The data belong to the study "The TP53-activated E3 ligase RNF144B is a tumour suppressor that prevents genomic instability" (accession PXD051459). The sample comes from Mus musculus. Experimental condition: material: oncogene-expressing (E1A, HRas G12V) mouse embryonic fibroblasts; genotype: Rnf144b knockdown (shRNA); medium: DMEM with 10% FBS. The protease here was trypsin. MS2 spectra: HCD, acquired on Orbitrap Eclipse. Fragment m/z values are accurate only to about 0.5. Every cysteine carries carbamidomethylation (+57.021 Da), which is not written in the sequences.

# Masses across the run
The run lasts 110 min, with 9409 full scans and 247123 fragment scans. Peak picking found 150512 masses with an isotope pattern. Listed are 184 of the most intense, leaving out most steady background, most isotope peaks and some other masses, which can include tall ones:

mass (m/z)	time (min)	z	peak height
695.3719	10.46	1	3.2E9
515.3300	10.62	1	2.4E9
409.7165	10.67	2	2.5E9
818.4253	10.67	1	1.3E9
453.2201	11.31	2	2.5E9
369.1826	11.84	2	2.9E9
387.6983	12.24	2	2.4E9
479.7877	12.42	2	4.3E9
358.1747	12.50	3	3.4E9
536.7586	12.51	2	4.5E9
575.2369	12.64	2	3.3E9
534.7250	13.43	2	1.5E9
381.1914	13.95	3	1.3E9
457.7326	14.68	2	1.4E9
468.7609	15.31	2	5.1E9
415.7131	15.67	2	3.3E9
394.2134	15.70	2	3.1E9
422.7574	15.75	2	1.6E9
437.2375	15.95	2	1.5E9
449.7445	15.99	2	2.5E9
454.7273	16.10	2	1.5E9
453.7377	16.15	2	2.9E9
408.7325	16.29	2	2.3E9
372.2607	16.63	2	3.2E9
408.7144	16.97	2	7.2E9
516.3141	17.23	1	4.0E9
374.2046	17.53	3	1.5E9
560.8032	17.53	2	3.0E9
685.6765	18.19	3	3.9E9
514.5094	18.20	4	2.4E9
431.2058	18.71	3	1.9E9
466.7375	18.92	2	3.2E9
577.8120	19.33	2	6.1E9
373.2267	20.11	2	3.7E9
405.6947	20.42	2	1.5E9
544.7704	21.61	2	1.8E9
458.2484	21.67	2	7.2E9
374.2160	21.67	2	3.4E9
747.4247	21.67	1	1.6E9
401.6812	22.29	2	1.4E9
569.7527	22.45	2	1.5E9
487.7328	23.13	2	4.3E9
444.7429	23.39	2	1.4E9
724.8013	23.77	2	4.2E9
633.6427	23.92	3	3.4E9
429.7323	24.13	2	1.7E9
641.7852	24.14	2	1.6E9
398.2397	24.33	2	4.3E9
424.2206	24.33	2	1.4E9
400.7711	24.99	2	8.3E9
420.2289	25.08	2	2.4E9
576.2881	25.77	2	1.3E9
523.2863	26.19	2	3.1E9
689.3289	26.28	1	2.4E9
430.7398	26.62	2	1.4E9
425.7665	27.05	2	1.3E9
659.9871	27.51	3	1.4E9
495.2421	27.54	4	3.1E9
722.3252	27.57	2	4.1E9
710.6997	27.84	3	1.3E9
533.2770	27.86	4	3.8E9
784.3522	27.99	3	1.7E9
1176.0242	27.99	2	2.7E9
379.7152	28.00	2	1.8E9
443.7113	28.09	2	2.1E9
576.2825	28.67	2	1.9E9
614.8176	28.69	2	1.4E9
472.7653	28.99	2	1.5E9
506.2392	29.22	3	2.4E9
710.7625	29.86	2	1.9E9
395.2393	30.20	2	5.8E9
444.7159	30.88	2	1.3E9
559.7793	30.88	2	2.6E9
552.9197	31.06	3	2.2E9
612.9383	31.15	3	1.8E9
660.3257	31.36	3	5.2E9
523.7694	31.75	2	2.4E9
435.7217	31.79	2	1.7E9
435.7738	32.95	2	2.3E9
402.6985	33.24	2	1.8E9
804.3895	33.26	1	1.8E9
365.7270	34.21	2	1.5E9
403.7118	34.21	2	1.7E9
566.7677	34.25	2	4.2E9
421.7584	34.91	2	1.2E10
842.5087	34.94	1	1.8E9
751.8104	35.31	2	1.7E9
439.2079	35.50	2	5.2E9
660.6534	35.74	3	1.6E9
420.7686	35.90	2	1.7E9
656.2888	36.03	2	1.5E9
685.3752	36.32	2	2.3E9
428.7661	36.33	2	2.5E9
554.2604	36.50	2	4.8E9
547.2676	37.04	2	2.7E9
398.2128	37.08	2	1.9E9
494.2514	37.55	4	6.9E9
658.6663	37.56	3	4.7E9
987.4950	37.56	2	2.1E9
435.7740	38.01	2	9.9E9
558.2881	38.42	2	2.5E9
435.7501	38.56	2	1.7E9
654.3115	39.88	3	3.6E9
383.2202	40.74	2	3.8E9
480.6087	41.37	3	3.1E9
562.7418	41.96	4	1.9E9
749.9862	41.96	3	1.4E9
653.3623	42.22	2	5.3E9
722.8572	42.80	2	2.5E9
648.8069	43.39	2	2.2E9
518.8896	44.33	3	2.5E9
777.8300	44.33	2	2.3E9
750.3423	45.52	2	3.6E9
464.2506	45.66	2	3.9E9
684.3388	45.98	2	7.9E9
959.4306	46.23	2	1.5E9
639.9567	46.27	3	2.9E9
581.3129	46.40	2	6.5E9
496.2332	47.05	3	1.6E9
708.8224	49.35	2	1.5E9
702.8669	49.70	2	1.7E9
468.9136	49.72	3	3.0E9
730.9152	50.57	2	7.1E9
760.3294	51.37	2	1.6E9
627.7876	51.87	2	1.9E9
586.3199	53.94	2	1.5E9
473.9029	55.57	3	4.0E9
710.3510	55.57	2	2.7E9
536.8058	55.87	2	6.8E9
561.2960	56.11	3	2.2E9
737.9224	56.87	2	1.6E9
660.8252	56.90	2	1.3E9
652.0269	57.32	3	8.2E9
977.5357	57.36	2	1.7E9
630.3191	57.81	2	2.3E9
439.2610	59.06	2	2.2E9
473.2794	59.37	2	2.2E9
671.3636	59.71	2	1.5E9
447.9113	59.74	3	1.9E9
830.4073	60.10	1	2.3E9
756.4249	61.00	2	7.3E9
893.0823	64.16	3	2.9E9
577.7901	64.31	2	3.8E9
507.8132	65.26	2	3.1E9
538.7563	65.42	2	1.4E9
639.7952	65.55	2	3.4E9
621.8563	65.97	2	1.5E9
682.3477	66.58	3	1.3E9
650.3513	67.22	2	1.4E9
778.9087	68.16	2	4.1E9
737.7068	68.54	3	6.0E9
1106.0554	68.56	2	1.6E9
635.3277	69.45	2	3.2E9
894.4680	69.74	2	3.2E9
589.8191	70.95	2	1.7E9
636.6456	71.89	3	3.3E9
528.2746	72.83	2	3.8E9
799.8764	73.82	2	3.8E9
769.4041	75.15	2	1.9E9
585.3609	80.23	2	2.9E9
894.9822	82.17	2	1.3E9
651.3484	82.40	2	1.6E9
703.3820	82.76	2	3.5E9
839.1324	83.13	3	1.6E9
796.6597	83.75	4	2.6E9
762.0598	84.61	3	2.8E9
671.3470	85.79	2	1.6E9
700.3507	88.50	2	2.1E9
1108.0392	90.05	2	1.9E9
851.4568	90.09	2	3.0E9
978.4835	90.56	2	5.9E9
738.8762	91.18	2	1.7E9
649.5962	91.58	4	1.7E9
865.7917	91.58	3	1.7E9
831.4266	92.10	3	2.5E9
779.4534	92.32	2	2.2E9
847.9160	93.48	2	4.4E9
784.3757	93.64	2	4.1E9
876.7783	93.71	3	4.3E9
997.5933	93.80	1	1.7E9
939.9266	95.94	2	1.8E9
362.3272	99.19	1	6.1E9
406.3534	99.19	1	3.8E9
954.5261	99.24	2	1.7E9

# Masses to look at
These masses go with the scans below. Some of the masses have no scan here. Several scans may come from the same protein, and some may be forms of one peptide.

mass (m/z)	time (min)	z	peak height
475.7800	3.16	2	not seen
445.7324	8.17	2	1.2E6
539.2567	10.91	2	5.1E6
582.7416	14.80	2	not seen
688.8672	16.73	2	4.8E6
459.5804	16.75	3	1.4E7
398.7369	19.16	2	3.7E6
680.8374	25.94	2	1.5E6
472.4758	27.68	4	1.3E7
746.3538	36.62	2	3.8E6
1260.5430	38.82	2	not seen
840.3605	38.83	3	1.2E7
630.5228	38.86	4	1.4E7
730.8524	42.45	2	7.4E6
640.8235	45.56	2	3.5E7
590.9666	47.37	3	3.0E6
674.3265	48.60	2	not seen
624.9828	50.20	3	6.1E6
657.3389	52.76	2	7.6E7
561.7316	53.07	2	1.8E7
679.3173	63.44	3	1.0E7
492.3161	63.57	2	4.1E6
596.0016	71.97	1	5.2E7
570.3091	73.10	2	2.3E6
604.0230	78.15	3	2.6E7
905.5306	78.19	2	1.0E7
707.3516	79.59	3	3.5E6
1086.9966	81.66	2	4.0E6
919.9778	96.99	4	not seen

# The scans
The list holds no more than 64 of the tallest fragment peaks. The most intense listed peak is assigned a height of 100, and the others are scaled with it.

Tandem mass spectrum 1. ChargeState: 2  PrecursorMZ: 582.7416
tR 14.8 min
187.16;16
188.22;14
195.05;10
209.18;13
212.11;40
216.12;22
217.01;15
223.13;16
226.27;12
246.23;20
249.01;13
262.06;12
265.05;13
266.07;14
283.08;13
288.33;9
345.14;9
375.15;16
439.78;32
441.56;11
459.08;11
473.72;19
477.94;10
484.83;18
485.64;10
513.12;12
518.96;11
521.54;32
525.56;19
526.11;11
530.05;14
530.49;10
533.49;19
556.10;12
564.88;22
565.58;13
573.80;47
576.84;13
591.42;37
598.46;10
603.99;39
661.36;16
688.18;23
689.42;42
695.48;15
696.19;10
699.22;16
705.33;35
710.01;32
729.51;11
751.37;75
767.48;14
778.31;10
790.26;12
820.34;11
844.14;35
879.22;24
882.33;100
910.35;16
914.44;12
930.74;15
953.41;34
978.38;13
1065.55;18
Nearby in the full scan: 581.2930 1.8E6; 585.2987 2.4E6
Marked peaks:
246.23	y2+
375.15	y3+
591.42	y5+
751.37	y6+
882.33	y7+
953.41	y8+
212.11	b2+
283.08	b3+
661.36	b6+
790.26	b7+
195.05	b2-NH3+
266.07	b3-NH3+
573.80	prec-H2O++
What it could be:
  NPAMCSEEAR, probability 99%
Source protein: E3 ubiquitin-protein ligase XIAP (Xiap, Q60989)

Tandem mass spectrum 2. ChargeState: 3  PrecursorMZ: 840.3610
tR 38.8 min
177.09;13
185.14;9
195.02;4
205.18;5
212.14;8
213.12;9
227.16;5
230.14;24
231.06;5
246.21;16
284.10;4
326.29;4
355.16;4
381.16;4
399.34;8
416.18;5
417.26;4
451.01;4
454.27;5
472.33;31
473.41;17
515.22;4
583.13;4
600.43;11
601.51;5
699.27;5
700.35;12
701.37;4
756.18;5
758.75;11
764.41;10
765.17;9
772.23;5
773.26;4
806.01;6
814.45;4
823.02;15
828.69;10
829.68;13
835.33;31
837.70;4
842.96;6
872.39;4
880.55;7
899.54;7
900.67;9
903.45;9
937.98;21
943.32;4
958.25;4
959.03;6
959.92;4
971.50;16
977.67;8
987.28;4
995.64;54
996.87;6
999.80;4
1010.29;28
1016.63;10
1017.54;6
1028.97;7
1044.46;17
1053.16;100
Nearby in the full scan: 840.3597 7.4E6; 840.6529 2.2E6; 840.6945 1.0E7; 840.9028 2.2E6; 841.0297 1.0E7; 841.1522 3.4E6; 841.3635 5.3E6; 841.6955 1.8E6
Marked peaks:
246.21	y2+
472.33	y4+
600.43	y5+
828.69	y7+
899.54	y8+
700.35	y12++
230.14	b2+
416.18	b3+
454.27	y4-H2O+
212.14	b2-H2O+
213.12	b2-NH3+
764.41	y19+++ or y13++
601.51	y5+ isotope
What it could be:
  DNWDDDDDENKEEAEVKPEVK, probability 99%
Source protein: Eukaryotic translation initiation factor 3 subunit J-A (Eif3j1, Q3UGC7) (or a close relative)

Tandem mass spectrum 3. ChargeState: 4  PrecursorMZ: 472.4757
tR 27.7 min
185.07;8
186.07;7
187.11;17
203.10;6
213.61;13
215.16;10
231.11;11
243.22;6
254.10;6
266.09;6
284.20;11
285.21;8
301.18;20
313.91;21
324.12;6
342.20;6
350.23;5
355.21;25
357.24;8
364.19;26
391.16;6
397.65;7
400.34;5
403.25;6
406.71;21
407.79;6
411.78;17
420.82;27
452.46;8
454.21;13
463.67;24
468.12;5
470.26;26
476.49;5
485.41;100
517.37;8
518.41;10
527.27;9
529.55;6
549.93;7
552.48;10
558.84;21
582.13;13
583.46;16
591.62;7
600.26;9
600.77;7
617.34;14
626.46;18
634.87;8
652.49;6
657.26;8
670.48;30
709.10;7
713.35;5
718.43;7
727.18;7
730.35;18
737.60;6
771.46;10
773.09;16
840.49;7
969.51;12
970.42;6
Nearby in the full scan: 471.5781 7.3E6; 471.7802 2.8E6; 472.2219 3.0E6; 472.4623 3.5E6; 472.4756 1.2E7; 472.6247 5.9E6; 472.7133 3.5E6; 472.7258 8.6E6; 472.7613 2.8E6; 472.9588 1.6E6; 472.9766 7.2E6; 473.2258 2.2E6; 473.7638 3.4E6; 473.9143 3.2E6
Marked peaks:
284.20	y2+
355.21	y3+
470.26	y4+
583.46	y5+
670.48	y6+
771.46	y7+
454.21	b3+
313.91	b5++
364.19	b6++
840.49	b7+
420.82	b7++
969.51	b8+
485.41	b8++
558.84	b9++
652.49	y6-H2O+
970.42	b8+ isotope
What it could be:
  RCHDGTLEFTSIDAHK, probability 99%
Source protein: Serine/threonine-protein kinase VRK1 (Vrk1, Q80X41)

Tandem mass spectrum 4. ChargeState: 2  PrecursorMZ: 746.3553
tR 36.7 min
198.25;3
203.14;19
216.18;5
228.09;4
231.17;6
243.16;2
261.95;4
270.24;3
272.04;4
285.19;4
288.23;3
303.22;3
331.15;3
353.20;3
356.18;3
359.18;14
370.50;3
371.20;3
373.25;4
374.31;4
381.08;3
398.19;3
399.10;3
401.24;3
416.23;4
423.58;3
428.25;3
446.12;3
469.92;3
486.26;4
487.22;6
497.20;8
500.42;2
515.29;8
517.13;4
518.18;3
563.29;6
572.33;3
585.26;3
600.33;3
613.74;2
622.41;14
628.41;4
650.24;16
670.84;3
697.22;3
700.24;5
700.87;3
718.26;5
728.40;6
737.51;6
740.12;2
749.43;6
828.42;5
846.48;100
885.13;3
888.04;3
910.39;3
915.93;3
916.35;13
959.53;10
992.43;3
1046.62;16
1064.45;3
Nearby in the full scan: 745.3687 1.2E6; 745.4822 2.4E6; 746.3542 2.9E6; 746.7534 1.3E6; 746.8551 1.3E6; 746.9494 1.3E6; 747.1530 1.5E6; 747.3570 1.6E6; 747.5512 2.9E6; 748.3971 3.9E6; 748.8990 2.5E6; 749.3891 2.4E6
Marked peaks:
563.29	y5+
650.24	y6+
749.43	y7+
846.48	y8+
959.53	y9+
1046.62	y10+
231.17	b2+
359.18	b3+
828.42	y8-H2O+
622.41	y12-H2O++
428.25	b4-H2O+
515.29	b5-H2O+
628.41	b6-H2O+
203.14	a2+
331.15	a3+
What it could be:
  MVQSSIPVSGEDDK, probability 99%
Source protein: Girdin (Ccdc88a, Q5SNZ0)

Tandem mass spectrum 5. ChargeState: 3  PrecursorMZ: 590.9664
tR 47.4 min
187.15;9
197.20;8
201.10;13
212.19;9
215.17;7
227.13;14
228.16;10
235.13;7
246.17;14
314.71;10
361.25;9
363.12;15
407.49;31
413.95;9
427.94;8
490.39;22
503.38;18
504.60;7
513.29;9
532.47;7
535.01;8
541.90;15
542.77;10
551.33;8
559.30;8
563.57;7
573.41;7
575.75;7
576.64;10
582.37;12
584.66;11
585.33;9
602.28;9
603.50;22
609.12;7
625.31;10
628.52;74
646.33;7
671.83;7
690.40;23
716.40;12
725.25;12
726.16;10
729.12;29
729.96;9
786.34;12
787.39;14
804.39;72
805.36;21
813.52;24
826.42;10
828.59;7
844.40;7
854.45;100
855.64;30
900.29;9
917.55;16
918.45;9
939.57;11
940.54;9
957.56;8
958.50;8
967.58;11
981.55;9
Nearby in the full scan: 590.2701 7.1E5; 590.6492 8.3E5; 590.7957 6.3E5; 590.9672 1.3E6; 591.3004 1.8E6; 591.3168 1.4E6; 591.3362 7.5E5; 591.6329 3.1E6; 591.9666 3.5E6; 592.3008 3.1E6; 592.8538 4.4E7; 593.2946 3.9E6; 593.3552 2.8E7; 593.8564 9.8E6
Marked peaks:
246.17	y2+
361.25	y3+
490.39	y4+
603.50	y5+
690.40	y6+
804.39	y7+
917.55	y8+
513.29	b4+
628.52	b5+
314.71	b5++
725.25	b6+
854.45	b7+
427.94	b7++
967.58	b8+
563.57	y10-H2O++
532.47	b9-H2O++
805.36	y7+ isotope
855.64	b7+ isotope
918.45	y8+ isotope
What it could be:
  NRIEDPEINSIEDVK, probability 99%
Source protein: Protein RRP5 homolog (Pdcd11, Q6NS46)

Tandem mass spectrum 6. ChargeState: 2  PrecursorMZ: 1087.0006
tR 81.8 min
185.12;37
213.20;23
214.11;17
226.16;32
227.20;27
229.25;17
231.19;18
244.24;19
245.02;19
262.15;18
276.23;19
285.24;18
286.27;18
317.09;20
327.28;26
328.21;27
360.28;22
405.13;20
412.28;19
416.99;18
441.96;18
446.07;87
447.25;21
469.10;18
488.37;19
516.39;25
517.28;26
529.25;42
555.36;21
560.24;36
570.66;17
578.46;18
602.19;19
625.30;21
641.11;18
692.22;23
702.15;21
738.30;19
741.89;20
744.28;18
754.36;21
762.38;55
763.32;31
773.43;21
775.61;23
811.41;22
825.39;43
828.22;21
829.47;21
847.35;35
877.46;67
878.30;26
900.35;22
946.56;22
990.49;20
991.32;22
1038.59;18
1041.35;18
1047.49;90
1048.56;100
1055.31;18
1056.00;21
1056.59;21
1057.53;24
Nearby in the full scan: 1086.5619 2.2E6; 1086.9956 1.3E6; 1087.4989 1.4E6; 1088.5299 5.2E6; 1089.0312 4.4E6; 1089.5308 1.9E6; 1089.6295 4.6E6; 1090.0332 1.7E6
Marked peaks:
262.15	y2+
446.07	y4+
560.24	y5+
762.38	y7+
877.46	y8+
990.49	y9+
1047.49	y10+
231.19	b2+
847.35	b8-NH3+
447.25	y4+ isotope
878.30	y8+ isotope
What it could be:
  ETFGVN(deam)NTVYGIDAMNPSSR, probability 45%
  ETFGVNN(deam)TVYGIDAMNPSSR, probability 40%
Source protein: Eukaryotic translation initiation factor 3 subunit J-A (Eif3j1, Q3UGC7) (or a close relative)

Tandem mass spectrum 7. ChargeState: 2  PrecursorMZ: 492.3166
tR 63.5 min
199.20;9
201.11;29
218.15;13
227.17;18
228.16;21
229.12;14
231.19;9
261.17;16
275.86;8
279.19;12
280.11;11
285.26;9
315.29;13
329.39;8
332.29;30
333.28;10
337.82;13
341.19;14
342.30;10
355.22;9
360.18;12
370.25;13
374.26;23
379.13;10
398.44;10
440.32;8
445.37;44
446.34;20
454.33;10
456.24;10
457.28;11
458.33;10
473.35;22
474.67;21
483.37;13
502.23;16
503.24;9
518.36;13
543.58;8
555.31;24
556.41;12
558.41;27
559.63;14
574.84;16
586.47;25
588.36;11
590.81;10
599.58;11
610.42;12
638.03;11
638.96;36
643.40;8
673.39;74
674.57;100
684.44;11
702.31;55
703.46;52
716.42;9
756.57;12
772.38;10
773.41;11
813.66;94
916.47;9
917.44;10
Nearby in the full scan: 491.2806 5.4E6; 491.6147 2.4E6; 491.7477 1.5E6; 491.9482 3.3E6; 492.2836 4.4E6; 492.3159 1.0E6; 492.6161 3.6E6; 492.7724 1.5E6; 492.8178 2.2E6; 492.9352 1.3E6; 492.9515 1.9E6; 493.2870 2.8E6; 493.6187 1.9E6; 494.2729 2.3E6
Marked peaks:
261.17	y2+
360.18	y3+
473.35	y4+
586.47	y5+
756.57	y7+
813.66	y8+
228.16	b3+
285.26	b4+
What it could be:
  GLGGLILVNK, probability 98%
Source protein: Isoaspartyl peptidase/L-asparaginase (Asrgl1, Q8C0M9)

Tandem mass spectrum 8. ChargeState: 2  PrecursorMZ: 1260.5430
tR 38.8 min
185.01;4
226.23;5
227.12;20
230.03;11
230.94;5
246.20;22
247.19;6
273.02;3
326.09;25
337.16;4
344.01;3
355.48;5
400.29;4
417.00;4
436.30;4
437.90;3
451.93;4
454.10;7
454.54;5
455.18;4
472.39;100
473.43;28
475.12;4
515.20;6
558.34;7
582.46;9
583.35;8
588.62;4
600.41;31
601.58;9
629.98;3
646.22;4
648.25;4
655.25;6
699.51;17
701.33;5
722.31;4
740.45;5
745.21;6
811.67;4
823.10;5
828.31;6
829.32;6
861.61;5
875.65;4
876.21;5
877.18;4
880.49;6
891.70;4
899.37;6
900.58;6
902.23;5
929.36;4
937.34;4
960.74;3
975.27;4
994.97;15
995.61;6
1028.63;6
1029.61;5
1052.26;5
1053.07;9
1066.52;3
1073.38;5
Marked peaks:
246.20	y2+
472.39	y4+
600.41	y5+
699.51	y6+
1028.63	y9+
994.97	y17++
230.03	b2+
646.22	b5+
876.21	b7+
582.46	y5-H2O+
473.43	y4+ isotope
601.58	y5+ isotope
1029.61	y9+ isotope
What it could be:
  DNWDDDDDENKEEAEVKPEVK selected as M+1, probability 95%
Source protein: Eukaryotic translation initiation factor 3 subunit J-A (Eif3j1, Q3UGC7) (or a close relative)

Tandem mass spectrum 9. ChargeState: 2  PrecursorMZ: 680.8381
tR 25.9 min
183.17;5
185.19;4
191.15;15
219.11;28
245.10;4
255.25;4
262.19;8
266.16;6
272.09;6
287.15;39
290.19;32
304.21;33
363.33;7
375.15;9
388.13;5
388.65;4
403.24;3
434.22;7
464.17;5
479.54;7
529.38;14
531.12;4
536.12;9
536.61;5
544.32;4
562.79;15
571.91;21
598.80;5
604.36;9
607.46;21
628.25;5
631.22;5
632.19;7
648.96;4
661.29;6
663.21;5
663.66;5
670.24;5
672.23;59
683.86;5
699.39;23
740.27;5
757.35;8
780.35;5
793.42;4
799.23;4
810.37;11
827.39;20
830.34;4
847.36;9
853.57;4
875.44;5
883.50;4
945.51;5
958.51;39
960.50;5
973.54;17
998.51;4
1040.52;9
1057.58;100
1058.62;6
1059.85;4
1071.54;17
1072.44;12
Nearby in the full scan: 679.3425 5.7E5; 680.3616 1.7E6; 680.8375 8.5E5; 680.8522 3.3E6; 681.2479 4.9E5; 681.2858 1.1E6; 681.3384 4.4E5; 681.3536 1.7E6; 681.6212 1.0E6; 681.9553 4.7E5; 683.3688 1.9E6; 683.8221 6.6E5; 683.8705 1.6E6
Marked peaks:
363.33	y3+
434.22	y4+
699.39	y6+
827.39	y7+
958.51	y8+
1071.54	y9+
571.91	y10++
607.46	y11++
219.11	b2+
290.19	b3+
403.24	b4+
998.51	b9+
245.10	y2-NH3+
544.32	y5-H2O+
810.37	y7-NH3+
562.79	y10-H2O++
272.09	b3-H2O+
191.15	a2+
262.19	y2+ or a3+
672.23	prec-H2O++
1072.44	y9+ isotope
What it could be:
  FAALMQHQATDK, probability 99%
Source protein: Lariat debranching enzyme (Dbr1, Q923B1)

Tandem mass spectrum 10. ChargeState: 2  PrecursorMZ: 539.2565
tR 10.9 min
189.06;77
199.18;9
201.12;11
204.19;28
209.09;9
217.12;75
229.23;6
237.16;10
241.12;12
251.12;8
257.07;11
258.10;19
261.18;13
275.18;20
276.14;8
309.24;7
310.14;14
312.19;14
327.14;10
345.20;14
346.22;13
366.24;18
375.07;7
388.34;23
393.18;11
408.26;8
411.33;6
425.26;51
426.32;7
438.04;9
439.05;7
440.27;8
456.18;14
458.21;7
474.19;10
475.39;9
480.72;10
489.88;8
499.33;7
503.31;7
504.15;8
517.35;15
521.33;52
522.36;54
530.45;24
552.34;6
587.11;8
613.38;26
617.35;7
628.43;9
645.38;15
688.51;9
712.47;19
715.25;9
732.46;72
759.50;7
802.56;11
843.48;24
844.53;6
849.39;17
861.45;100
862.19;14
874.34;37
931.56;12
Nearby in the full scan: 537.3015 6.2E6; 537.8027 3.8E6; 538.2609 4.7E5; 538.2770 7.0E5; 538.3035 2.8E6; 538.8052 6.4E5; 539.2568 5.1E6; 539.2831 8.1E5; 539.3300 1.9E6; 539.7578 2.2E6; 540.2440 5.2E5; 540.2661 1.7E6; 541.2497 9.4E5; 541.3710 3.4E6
Marked peaks:
275.18	y2+
388.34	y3+
517.35	y4+
645.38	y5+
732.46	y6+
861.45	y7+
217.12	b2+
931.56	b8+
499.33	y4-H2O+
843.48	y7-H2O+
199.18	b2-H2O+
189.06	a2+
530.45	prec-H2O++
What it could be:
  SEESQEIQK, probability 99%
Source protein: Rho-associated protein kinase 2 (Rock2, P70336)

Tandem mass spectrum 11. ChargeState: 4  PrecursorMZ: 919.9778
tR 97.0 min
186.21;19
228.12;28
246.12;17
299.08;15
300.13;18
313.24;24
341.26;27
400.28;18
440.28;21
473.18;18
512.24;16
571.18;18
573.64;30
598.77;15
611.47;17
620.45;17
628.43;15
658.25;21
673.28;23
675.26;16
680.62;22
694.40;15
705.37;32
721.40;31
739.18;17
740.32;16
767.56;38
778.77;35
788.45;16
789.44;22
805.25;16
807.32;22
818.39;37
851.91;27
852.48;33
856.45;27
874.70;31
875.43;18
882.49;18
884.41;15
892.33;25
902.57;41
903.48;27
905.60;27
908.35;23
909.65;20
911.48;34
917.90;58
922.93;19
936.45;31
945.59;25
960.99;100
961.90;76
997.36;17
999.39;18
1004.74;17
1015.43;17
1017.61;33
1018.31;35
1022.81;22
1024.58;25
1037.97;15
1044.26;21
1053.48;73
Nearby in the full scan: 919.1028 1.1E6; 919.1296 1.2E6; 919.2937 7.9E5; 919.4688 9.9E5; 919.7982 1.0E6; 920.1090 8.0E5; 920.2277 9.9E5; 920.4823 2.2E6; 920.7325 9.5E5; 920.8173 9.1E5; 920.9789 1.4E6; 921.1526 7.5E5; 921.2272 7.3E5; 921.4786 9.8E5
Marked peaks:
246.12	y2+
611.47	y5+
767.56	y6+
882.49	y7+
628.43	y10++
960.99	y16++
1017.61	y17++
1053.48	y18++
911.48	y24+++
997.36	y26+++
228.12	b3+
341.26	b4+
440.28	b5+
945.59	b9+
What it could be:
  GIGIVTFEQSIEAVQAISMFN(deam)GQLLFDRPMHVK, probability 70%
  GIGIVTFEQSIEAVQAISMFNGQ(deam)LLFDRPMHVK, probability 30%
Source protein: Heterogeneous nuclear ribonucleoprotein M (Hnrnpm, Q9D0E1)

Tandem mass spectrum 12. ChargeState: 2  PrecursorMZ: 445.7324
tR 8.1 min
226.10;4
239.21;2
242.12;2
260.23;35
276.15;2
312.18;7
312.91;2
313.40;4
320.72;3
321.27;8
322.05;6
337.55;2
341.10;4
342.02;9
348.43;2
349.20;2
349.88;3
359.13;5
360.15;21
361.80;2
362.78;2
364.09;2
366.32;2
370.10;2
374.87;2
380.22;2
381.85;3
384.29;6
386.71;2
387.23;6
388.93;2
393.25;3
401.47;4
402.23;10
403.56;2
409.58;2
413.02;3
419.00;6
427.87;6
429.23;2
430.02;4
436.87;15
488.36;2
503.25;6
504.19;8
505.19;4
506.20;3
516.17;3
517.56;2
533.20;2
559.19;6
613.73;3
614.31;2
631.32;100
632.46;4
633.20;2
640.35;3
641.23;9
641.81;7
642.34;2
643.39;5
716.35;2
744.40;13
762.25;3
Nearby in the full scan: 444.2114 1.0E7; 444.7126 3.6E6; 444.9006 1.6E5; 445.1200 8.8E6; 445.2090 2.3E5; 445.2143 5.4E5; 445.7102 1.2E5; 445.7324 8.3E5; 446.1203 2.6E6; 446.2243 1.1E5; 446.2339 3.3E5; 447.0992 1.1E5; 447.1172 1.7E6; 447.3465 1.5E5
Marked peaks:
260.23	y2+
387.23	b3+
516.17	b4+
631.32	b5+
744.40	b6+
436.87	prec-H2O++
632.46	b5+ isotope
What it could be:
  RTEEDLK, probability 95%
Source protein: Tumor susceptibility gene 101 protein (Tsg101, Q61187) (or a close relative)

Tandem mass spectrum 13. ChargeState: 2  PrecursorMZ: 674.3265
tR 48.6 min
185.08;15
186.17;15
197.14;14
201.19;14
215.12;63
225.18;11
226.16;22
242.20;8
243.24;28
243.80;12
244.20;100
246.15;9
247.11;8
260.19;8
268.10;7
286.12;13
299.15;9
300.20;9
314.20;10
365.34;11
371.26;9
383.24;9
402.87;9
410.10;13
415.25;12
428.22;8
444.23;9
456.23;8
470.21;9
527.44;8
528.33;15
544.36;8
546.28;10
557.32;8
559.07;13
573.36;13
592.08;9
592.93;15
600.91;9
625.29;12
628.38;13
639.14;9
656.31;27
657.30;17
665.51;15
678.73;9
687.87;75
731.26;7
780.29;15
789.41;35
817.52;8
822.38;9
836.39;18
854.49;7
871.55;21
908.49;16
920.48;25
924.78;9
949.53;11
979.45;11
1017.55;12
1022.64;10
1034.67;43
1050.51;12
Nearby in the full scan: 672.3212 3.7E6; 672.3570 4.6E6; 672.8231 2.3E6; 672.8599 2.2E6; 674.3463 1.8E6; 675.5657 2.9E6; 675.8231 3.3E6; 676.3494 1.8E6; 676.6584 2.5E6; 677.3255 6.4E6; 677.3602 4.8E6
Marked peaks:
244.20	y2+
444.23	y4+
573.36	y5+
789.41	y7+
920.48	y8+
1034.67	y9+
243.24	b2+
314.20	b3+
428.22	b4+
225.18	b2-H2O+
656.31	b6-H2O+
215.12	a2+
286.12	a3+
226.16	y2-H2O+ or b2-NH3+
665.51	prec-H2O++
What it could be:
  ELANMDTESIPK, probability 99%
Source protein: G-protein coupled receptor-associated sorting protein 1 (Gprasp1, Q5U4C1)

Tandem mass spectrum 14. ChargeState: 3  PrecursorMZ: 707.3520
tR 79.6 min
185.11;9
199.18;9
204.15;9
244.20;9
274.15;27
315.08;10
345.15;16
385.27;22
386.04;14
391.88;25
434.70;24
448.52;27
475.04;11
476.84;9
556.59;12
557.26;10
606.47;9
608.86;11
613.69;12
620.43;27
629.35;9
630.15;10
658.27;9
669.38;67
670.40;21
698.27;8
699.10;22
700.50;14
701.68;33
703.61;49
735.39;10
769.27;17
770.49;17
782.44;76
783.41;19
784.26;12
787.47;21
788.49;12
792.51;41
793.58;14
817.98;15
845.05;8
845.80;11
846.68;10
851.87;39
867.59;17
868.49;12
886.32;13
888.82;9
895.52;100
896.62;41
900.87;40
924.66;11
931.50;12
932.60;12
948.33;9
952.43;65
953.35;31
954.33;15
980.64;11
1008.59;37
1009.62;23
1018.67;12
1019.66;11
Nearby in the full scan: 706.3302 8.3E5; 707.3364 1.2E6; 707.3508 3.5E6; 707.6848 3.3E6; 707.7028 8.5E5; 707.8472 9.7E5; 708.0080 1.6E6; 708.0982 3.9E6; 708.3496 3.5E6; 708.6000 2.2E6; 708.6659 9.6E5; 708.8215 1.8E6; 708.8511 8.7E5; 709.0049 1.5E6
Marked peaks:
274.15	y2+
345.15	y3+
620.43	y5+
735.39	y6+
792.51	y7+
952.43	y8+
476.84	y8++
669.38	b7+
782.44	b8+
391.88	b8++
895.52	b9+
448.52	b9++
1008.59	b10+
701.68	prec-H2O+++
670.40	b7+ isotope
783.41	b8+ isotope
793.58	y7+ isotope
896.62	b9+ isotope
953.35	y8+ isotope
1009.62	b10+ isotope
What it could be:
  RGSGPVDLLLCCGDFQAVR, probability 99%
Source protein: Lariat debranching enzyme (Dbr1, Q923B1)

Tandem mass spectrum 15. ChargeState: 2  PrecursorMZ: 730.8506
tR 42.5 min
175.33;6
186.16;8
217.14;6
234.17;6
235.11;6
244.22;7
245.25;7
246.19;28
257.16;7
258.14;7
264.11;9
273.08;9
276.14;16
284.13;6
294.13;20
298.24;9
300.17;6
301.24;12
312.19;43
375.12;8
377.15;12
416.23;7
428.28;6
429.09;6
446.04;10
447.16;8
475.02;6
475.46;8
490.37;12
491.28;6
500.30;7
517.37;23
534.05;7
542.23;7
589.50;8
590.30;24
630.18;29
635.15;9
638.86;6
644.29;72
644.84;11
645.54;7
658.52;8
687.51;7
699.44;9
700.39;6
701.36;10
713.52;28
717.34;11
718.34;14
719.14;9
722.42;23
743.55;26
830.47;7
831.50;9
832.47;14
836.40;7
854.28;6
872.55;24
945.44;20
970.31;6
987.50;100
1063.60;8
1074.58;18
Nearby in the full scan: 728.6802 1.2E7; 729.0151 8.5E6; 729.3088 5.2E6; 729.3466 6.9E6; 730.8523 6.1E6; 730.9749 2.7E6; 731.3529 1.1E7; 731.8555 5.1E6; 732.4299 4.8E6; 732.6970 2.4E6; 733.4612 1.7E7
Marked peaks:
377.15	y3+
490.37	y4+
589.50	y5+
718.34	y6+
831.50	y7+
416.23	y7++
945.44	y8+
186.16	b2+
429.09	b4+
630.18	b6+
743.55	b7+
872.55	b8+
273.08	y2-NH3+
701.36	y6-NH3+
298.24	b3-NH3+
854.28	b8-H2O+
What it could be:
  ANENSNIQ(deam)VLSDR, probability 60%
  ANENSN(deam)IQVLSDR, probability 10%
Source protein: Pre-mRNA 3'-end-processing factor FIP1 (Fip1l1, Q9D824), if the peptide is right

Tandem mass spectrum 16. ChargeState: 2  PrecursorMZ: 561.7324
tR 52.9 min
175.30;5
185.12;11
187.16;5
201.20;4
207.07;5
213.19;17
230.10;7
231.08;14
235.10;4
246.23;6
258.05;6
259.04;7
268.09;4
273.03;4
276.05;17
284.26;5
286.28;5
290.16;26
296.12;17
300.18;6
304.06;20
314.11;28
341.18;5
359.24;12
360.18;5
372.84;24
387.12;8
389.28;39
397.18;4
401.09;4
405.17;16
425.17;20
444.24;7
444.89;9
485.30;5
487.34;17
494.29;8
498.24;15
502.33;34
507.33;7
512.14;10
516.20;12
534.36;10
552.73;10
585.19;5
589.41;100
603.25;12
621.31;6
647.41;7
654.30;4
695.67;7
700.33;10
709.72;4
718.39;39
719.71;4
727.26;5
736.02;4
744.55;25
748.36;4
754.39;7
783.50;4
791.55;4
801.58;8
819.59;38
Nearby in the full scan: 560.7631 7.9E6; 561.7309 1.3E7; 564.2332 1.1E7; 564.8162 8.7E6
Marked peaks:
304.06	y2+
405.17	y3+
290.16	b3+
387.12	b4+
516.20	b5+
603.25	b6+
718.39	b7+
819.59	b8+
502.33	y4-H2O+
185.12	b2-H2O+
498.24	b5-H2O+
585.19	b6-H2O+
700.33	b7-H2O+
359.24	a4+
552.73	prec-H2O++
What it could be:
  SDSPESDTER, probability 98%
Source protein: Pre-mRNA-processing factor 40 homolog A (Prpf40a, Q9R1C7)

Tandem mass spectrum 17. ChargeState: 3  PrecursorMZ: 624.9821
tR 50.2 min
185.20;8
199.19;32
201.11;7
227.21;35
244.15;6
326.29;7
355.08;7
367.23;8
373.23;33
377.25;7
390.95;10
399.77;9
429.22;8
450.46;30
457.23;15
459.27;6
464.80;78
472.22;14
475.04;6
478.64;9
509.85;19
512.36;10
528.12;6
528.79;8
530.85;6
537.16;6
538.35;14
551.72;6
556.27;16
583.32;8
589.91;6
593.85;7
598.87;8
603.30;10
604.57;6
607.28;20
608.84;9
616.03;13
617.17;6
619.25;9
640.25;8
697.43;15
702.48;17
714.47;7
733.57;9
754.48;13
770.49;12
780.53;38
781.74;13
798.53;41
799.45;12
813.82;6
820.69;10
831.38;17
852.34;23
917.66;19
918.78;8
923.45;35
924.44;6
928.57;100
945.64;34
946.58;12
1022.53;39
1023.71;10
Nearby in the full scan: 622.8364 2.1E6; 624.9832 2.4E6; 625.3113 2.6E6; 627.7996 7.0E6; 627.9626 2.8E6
Marked peaks:
373.23	y3+
472.22	y4+
702.48	y6+
831.38	y7+
928.57	y8+
464.80	y8++
538.35	y9++
512.36	b4+
583.32	b5+
640.25	b6+
697.43	b7+
798.53	b8+
399.77	b8++
945.64	b9+
780.53	b8-H2O+
390.95	b8-H2O++
619.25	prec-H2O+++
946.58	b9+ isotope
What it could be:
  LRELAGGTFPEDDVPEK, probability 99%
Source protein: Ribosomal RNA processing protein 1 homolog A (Rrp1, P56183)

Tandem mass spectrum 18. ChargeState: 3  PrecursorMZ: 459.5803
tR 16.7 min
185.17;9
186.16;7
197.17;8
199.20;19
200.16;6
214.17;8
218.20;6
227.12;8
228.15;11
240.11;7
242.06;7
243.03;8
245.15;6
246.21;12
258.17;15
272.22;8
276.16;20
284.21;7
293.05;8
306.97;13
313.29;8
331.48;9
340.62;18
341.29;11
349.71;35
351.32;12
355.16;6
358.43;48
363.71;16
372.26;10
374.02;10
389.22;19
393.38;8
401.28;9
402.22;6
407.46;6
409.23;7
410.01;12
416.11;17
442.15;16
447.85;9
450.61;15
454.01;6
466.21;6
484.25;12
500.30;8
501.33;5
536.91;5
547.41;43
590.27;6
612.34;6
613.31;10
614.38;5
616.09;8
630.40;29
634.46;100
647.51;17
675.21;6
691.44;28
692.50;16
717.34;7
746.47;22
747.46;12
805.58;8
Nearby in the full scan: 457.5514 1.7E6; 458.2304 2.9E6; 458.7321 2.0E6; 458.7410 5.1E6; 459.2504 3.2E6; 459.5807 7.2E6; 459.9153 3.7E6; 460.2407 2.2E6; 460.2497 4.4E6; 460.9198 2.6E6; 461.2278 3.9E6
Marked peaks:
276.16	y2+
389.22	y3+
547.41	y5+
634.46	y6+
630.40	b5+
416.11	b7++
258.17	y2-H2O+
355.16	b3-NH3+
484.25	b4-NH3+
612.34	b5-H2O+
613.31	b5-NH3+
372.26	b3+ or b6++
614.38	b5-NH3+ isotope
What it could be:
  KKDEELSSALEK, probability 99%
Source protein: Tumor susceptibility gene 101 protein (Tsg101, Q61187)

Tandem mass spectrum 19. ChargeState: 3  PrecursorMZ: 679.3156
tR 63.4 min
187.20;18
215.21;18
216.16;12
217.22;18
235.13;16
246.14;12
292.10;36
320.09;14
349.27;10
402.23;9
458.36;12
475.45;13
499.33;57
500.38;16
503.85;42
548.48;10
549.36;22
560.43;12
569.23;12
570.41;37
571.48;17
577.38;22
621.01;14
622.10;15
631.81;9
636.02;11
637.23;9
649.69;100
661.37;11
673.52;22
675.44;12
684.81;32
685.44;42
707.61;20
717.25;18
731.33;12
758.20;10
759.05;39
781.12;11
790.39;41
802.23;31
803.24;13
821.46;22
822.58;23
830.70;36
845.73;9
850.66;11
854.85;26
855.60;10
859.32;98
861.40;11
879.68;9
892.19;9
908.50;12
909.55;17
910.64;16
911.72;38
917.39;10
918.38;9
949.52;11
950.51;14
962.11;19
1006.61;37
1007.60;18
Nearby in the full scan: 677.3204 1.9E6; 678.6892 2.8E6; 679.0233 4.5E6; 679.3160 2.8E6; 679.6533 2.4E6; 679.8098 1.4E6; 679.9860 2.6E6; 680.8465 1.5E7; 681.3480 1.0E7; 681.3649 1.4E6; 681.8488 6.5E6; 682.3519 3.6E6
Marked peaks:
246.14	y2+
402.23	y4+
499.33	y5+
570.41	y6+
821.46	y9+
949.52	y11+
475.45	y11++
1006.61	y12+
503.85	y12++
577.38	y13++
621.01	y14++
649.69	y15++
684.81	y16++
802.23	y18++
830.70	y19++
859.32	y20++
320.09	b3+
292.10	a3+
673.52	prec-H2O+++
500.38	y5+ isotope
571.48	y6+ isotope
1007.60	y12+ isotope
What it could be:
  GN(deam)FGGSFAGSFGGAGGHAPGVAR, probability 90%
Source protein: Heterogeneous nuclear ribonucleoprotein M (Hnrnpm, Q9D0E1)

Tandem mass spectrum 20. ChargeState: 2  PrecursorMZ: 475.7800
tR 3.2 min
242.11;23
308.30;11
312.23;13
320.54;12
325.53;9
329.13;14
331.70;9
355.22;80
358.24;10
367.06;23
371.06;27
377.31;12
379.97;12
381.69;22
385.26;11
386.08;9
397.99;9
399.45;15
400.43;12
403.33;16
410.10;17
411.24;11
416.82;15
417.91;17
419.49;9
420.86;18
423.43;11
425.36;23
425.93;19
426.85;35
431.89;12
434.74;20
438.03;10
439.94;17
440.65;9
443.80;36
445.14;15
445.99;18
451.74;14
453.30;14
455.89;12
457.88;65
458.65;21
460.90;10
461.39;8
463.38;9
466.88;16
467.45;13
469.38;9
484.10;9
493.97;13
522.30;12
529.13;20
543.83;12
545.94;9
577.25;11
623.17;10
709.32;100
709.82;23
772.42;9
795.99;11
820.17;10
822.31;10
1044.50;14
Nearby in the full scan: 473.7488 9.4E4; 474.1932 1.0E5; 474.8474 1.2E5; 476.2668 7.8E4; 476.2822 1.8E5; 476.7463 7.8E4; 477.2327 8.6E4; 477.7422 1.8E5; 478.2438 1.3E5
Marked peaks:
312.23	y2+
484.10	y4+
709.32	y7+
355.22	y7++
822.31	y8+
242.11	b2+
410.10	b4+
466.88	prec-H2O++
What it could be:
  KLPAGTAHR, probability 85%
Source protein: Ribosomal RNA processing protein 1 homolog A (Rrp1, P56183)

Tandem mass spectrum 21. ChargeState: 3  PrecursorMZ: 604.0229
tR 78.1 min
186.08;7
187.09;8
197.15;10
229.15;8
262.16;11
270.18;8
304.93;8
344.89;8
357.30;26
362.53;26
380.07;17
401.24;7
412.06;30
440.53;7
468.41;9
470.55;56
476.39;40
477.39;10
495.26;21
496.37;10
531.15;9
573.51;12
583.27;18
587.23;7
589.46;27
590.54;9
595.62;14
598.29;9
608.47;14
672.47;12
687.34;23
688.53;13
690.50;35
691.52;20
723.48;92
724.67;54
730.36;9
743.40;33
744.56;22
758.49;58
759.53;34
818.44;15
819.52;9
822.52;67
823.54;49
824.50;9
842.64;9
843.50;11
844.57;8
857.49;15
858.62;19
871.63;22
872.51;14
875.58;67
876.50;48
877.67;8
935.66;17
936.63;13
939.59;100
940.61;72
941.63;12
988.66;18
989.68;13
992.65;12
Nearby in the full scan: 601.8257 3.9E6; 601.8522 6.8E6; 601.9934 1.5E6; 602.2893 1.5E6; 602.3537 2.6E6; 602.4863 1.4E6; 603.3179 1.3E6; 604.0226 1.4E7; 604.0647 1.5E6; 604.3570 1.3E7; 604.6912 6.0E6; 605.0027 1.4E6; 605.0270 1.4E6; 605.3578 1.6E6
Marked peaks:
262.16	y2+
476.39	y4+
589.46	y5+
690.50	y6+
875.58	y8+
988.66	y9+
270.18	b2+
608.47	b6+
304.93	b6++
723.48	b7+
362.53	b7++
822.52	b8+
412.06	b8++
935.66	b9+
468.41	b9++
992.65	b10+
357.30	y3-H2O+
672.47	y6-H2O+
495.26	b5+ or y9++
598.29	prec-H2O+++
590.54	y5+ isotope
691.52	y6+ isotope
724.67	b7+ isotope
876.50	y8+ isotope
936.63	b9+ isotope
989.68	y9+ isotope
What it could be:
  RLPGAIDVIGQTITISR, probability 99%
Source protein: Pre-mRNA 3'-end-processing factor FIP1 (Fip1l1, Q9D824)

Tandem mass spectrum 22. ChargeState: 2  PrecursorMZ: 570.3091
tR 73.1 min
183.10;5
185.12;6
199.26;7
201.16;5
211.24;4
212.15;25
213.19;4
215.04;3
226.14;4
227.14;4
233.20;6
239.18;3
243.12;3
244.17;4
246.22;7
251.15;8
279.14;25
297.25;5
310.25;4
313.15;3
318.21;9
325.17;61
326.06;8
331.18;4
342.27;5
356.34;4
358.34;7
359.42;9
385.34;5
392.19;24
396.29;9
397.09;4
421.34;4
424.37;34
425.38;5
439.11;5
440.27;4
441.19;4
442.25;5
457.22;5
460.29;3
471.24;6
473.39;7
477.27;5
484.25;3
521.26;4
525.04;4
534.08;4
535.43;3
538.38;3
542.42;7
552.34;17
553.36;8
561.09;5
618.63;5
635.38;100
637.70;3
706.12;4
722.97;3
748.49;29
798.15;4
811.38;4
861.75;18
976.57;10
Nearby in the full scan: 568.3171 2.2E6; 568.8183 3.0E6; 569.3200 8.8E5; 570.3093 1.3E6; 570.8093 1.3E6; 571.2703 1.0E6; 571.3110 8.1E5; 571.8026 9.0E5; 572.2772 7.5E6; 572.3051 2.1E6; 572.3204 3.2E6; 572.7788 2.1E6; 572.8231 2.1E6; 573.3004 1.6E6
Marked peaks:
538.38	y4+
635.38	y5+
318.21	y5++
748.49	y6+
976.57	y8+
279.14	b2+
392.19	b3+
358.34	y3-NH3+
521.26	y4-NH3+
251.15	a2+
477.27	a4+
What it could be:
  YDILPYSIR, probability 99%
Source protein: Iron-responsive element-binding protein 2 (Ireb2, Q811J3)

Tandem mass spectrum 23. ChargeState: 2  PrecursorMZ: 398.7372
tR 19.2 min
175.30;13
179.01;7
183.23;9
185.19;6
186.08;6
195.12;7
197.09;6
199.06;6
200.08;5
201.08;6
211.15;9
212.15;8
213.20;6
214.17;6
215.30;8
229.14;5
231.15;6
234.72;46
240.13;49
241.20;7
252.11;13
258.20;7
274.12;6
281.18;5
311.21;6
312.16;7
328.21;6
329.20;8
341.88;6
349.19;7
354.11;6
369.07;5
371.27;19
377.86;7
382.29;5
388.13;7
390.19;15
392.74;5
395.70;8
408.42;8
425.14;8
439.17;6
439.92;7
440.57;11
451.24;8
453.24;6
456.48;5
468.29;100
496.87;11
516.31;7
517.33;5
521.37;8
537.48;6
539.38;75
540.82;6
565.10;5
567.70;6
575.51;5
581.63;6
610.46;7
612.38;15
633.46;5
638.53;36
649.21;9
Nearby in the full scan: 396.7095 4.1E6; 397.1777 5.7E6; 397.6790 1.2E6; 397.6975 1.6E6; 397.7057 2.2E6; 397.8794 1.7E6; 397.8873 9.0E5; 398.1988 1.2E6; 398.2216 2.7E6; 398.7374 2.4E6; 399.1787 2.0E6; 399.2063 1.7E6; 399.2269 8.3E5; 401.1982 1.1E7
Marked peaks:
175.30	y1+
371.27	y3+
468.29	y4+
234.72	y4++
539.38	y5+
638.53	y6+
258.20	b3+
329.20	b4+
240.13	b3-H2O+
311.21	b4-H2O+
What it could be:
  GTVAPPVR, probability 95%
Source protein: Isoaspartyl peptidase/L-asparaginase (Asrgl1, Q8C0M9)

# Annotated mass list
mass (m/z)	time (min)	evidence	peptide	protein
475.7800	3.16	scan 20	KLPAGTAHR	Rrp1
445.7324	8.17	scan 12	RTEEDLK	Tsg101 (or a close relative)
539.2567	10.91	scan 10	SEESQEIQK	Rock2
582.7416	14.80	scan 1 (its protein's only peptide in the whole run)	NPAMCSEEAR	Xiap (rests on one peptide)
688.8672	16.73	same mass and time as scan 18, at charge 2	KKDEELSSALEK	Tsg101
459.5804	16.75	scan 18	KKDEELSSALEK	Tsg101
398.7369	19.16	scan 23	GTVAPPVR	Asrgl1
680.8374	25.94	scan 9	FAALMQHQATDK	Dbr1
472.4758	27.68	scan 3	RCHDGTLEFTSIDAHK	Vrk1
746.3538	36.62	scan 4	MVQSSIPVSGEDDK	Ccdc88a
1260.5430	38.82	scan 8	DNWDDDDDENKEEAEVKPEVK selected as M+1	Eif3j1 (or a close relative)
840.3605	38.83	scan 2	DNWDDDDDENKEEAEVKPEVK	Eif3j1 (or a close relative)
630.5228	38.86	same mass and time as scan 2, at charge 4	DNWDDDDDENKEEAEVKPEVK	Eif3j1 (or a close relative)
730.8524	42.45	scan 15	ANENSNIQ(deam)VLSDR (uncertain)	Fip1l1, if the peptide is right
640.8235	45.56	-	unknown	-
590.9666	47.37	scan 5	NRIEDPEINSIEDVK	Pdcd11
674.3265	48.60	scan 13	ELANMDTESIPK	Gprasp1
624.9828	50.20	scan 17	LRELAGGTFPEDDVPEK	Rrp1
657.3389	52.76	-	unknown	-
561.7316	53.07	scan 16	SDSPESDTER	Prpf40a
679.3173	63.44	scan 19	GN(deam)FGGSFAGSFGGAGGHAPGVAR	Hnrnpm
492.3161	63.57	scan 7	GLGGLILVNK	Asrgl1
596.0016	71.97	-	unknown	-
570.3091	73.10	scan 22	YDILPYSIR	Ireb2
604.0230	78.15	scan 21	RLPGAIDVIGQTITISR	Fip1l1
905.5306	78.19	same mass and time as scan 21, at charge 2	RLPGAIDVIGQTITISR	Fip1l1
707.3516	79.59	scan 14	RGSGPVDLLLCCGDFQAVR	Dbr1
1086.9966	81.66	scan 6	ETFGVN(deam)NTVYGIDAMNPSSR (site uncertain)	Eif3j1 (or a close relative)
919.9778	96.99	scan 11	GIGIVTFEQSIEAVQAISMFN(deam)GQLLFDRPMHVK (site uncertain)	Hnrnpm

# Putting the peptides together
- Scans 2, 6 and 8: 2 peptides of Eukaryotic translation initiation factor 3 subunit J-A (Eif3j1, Q3UGC7). These scans cover residues 53-73 and 137-156 of its 261 residues. Each could also come from a close relative.
- Scans 7 and 23: 2 peptides of Isoaspartyl peptidase/L-asparaginase (Asrgl1, Q8C0M9). These scans cover residues 6-13 and 278-287 of its 326 residues.
- Scans 9 and 14: 2 peptides of Lariat debranching enzyme (Dbr1, Q923B1). These scans cover residues 26-44 and 231-242 of its 550 residues.
- Scans 11 and 19: 2 peptides of Heterogeneous nuclear ribonucleoprotein M (Hnrnpm, Q9D0E1). These scans cover residues 244-276 and 627-649 of its 729 residues.
- Scans 12 and 18: 2 peptides of Tumor susceptibility gene 101 protein (Tsg101, Q61187). These scans cover residues 259-265 and 294-305 of its 391 residues. 1 of the peptides could also come from a close relative.
- Scans 17 and 20: 2 peptides of Ribosomal RNA processing protein 1 homolog A (Rrp1, P56183). These scans cover residues 323-331 and 387-403 of its 494 residues.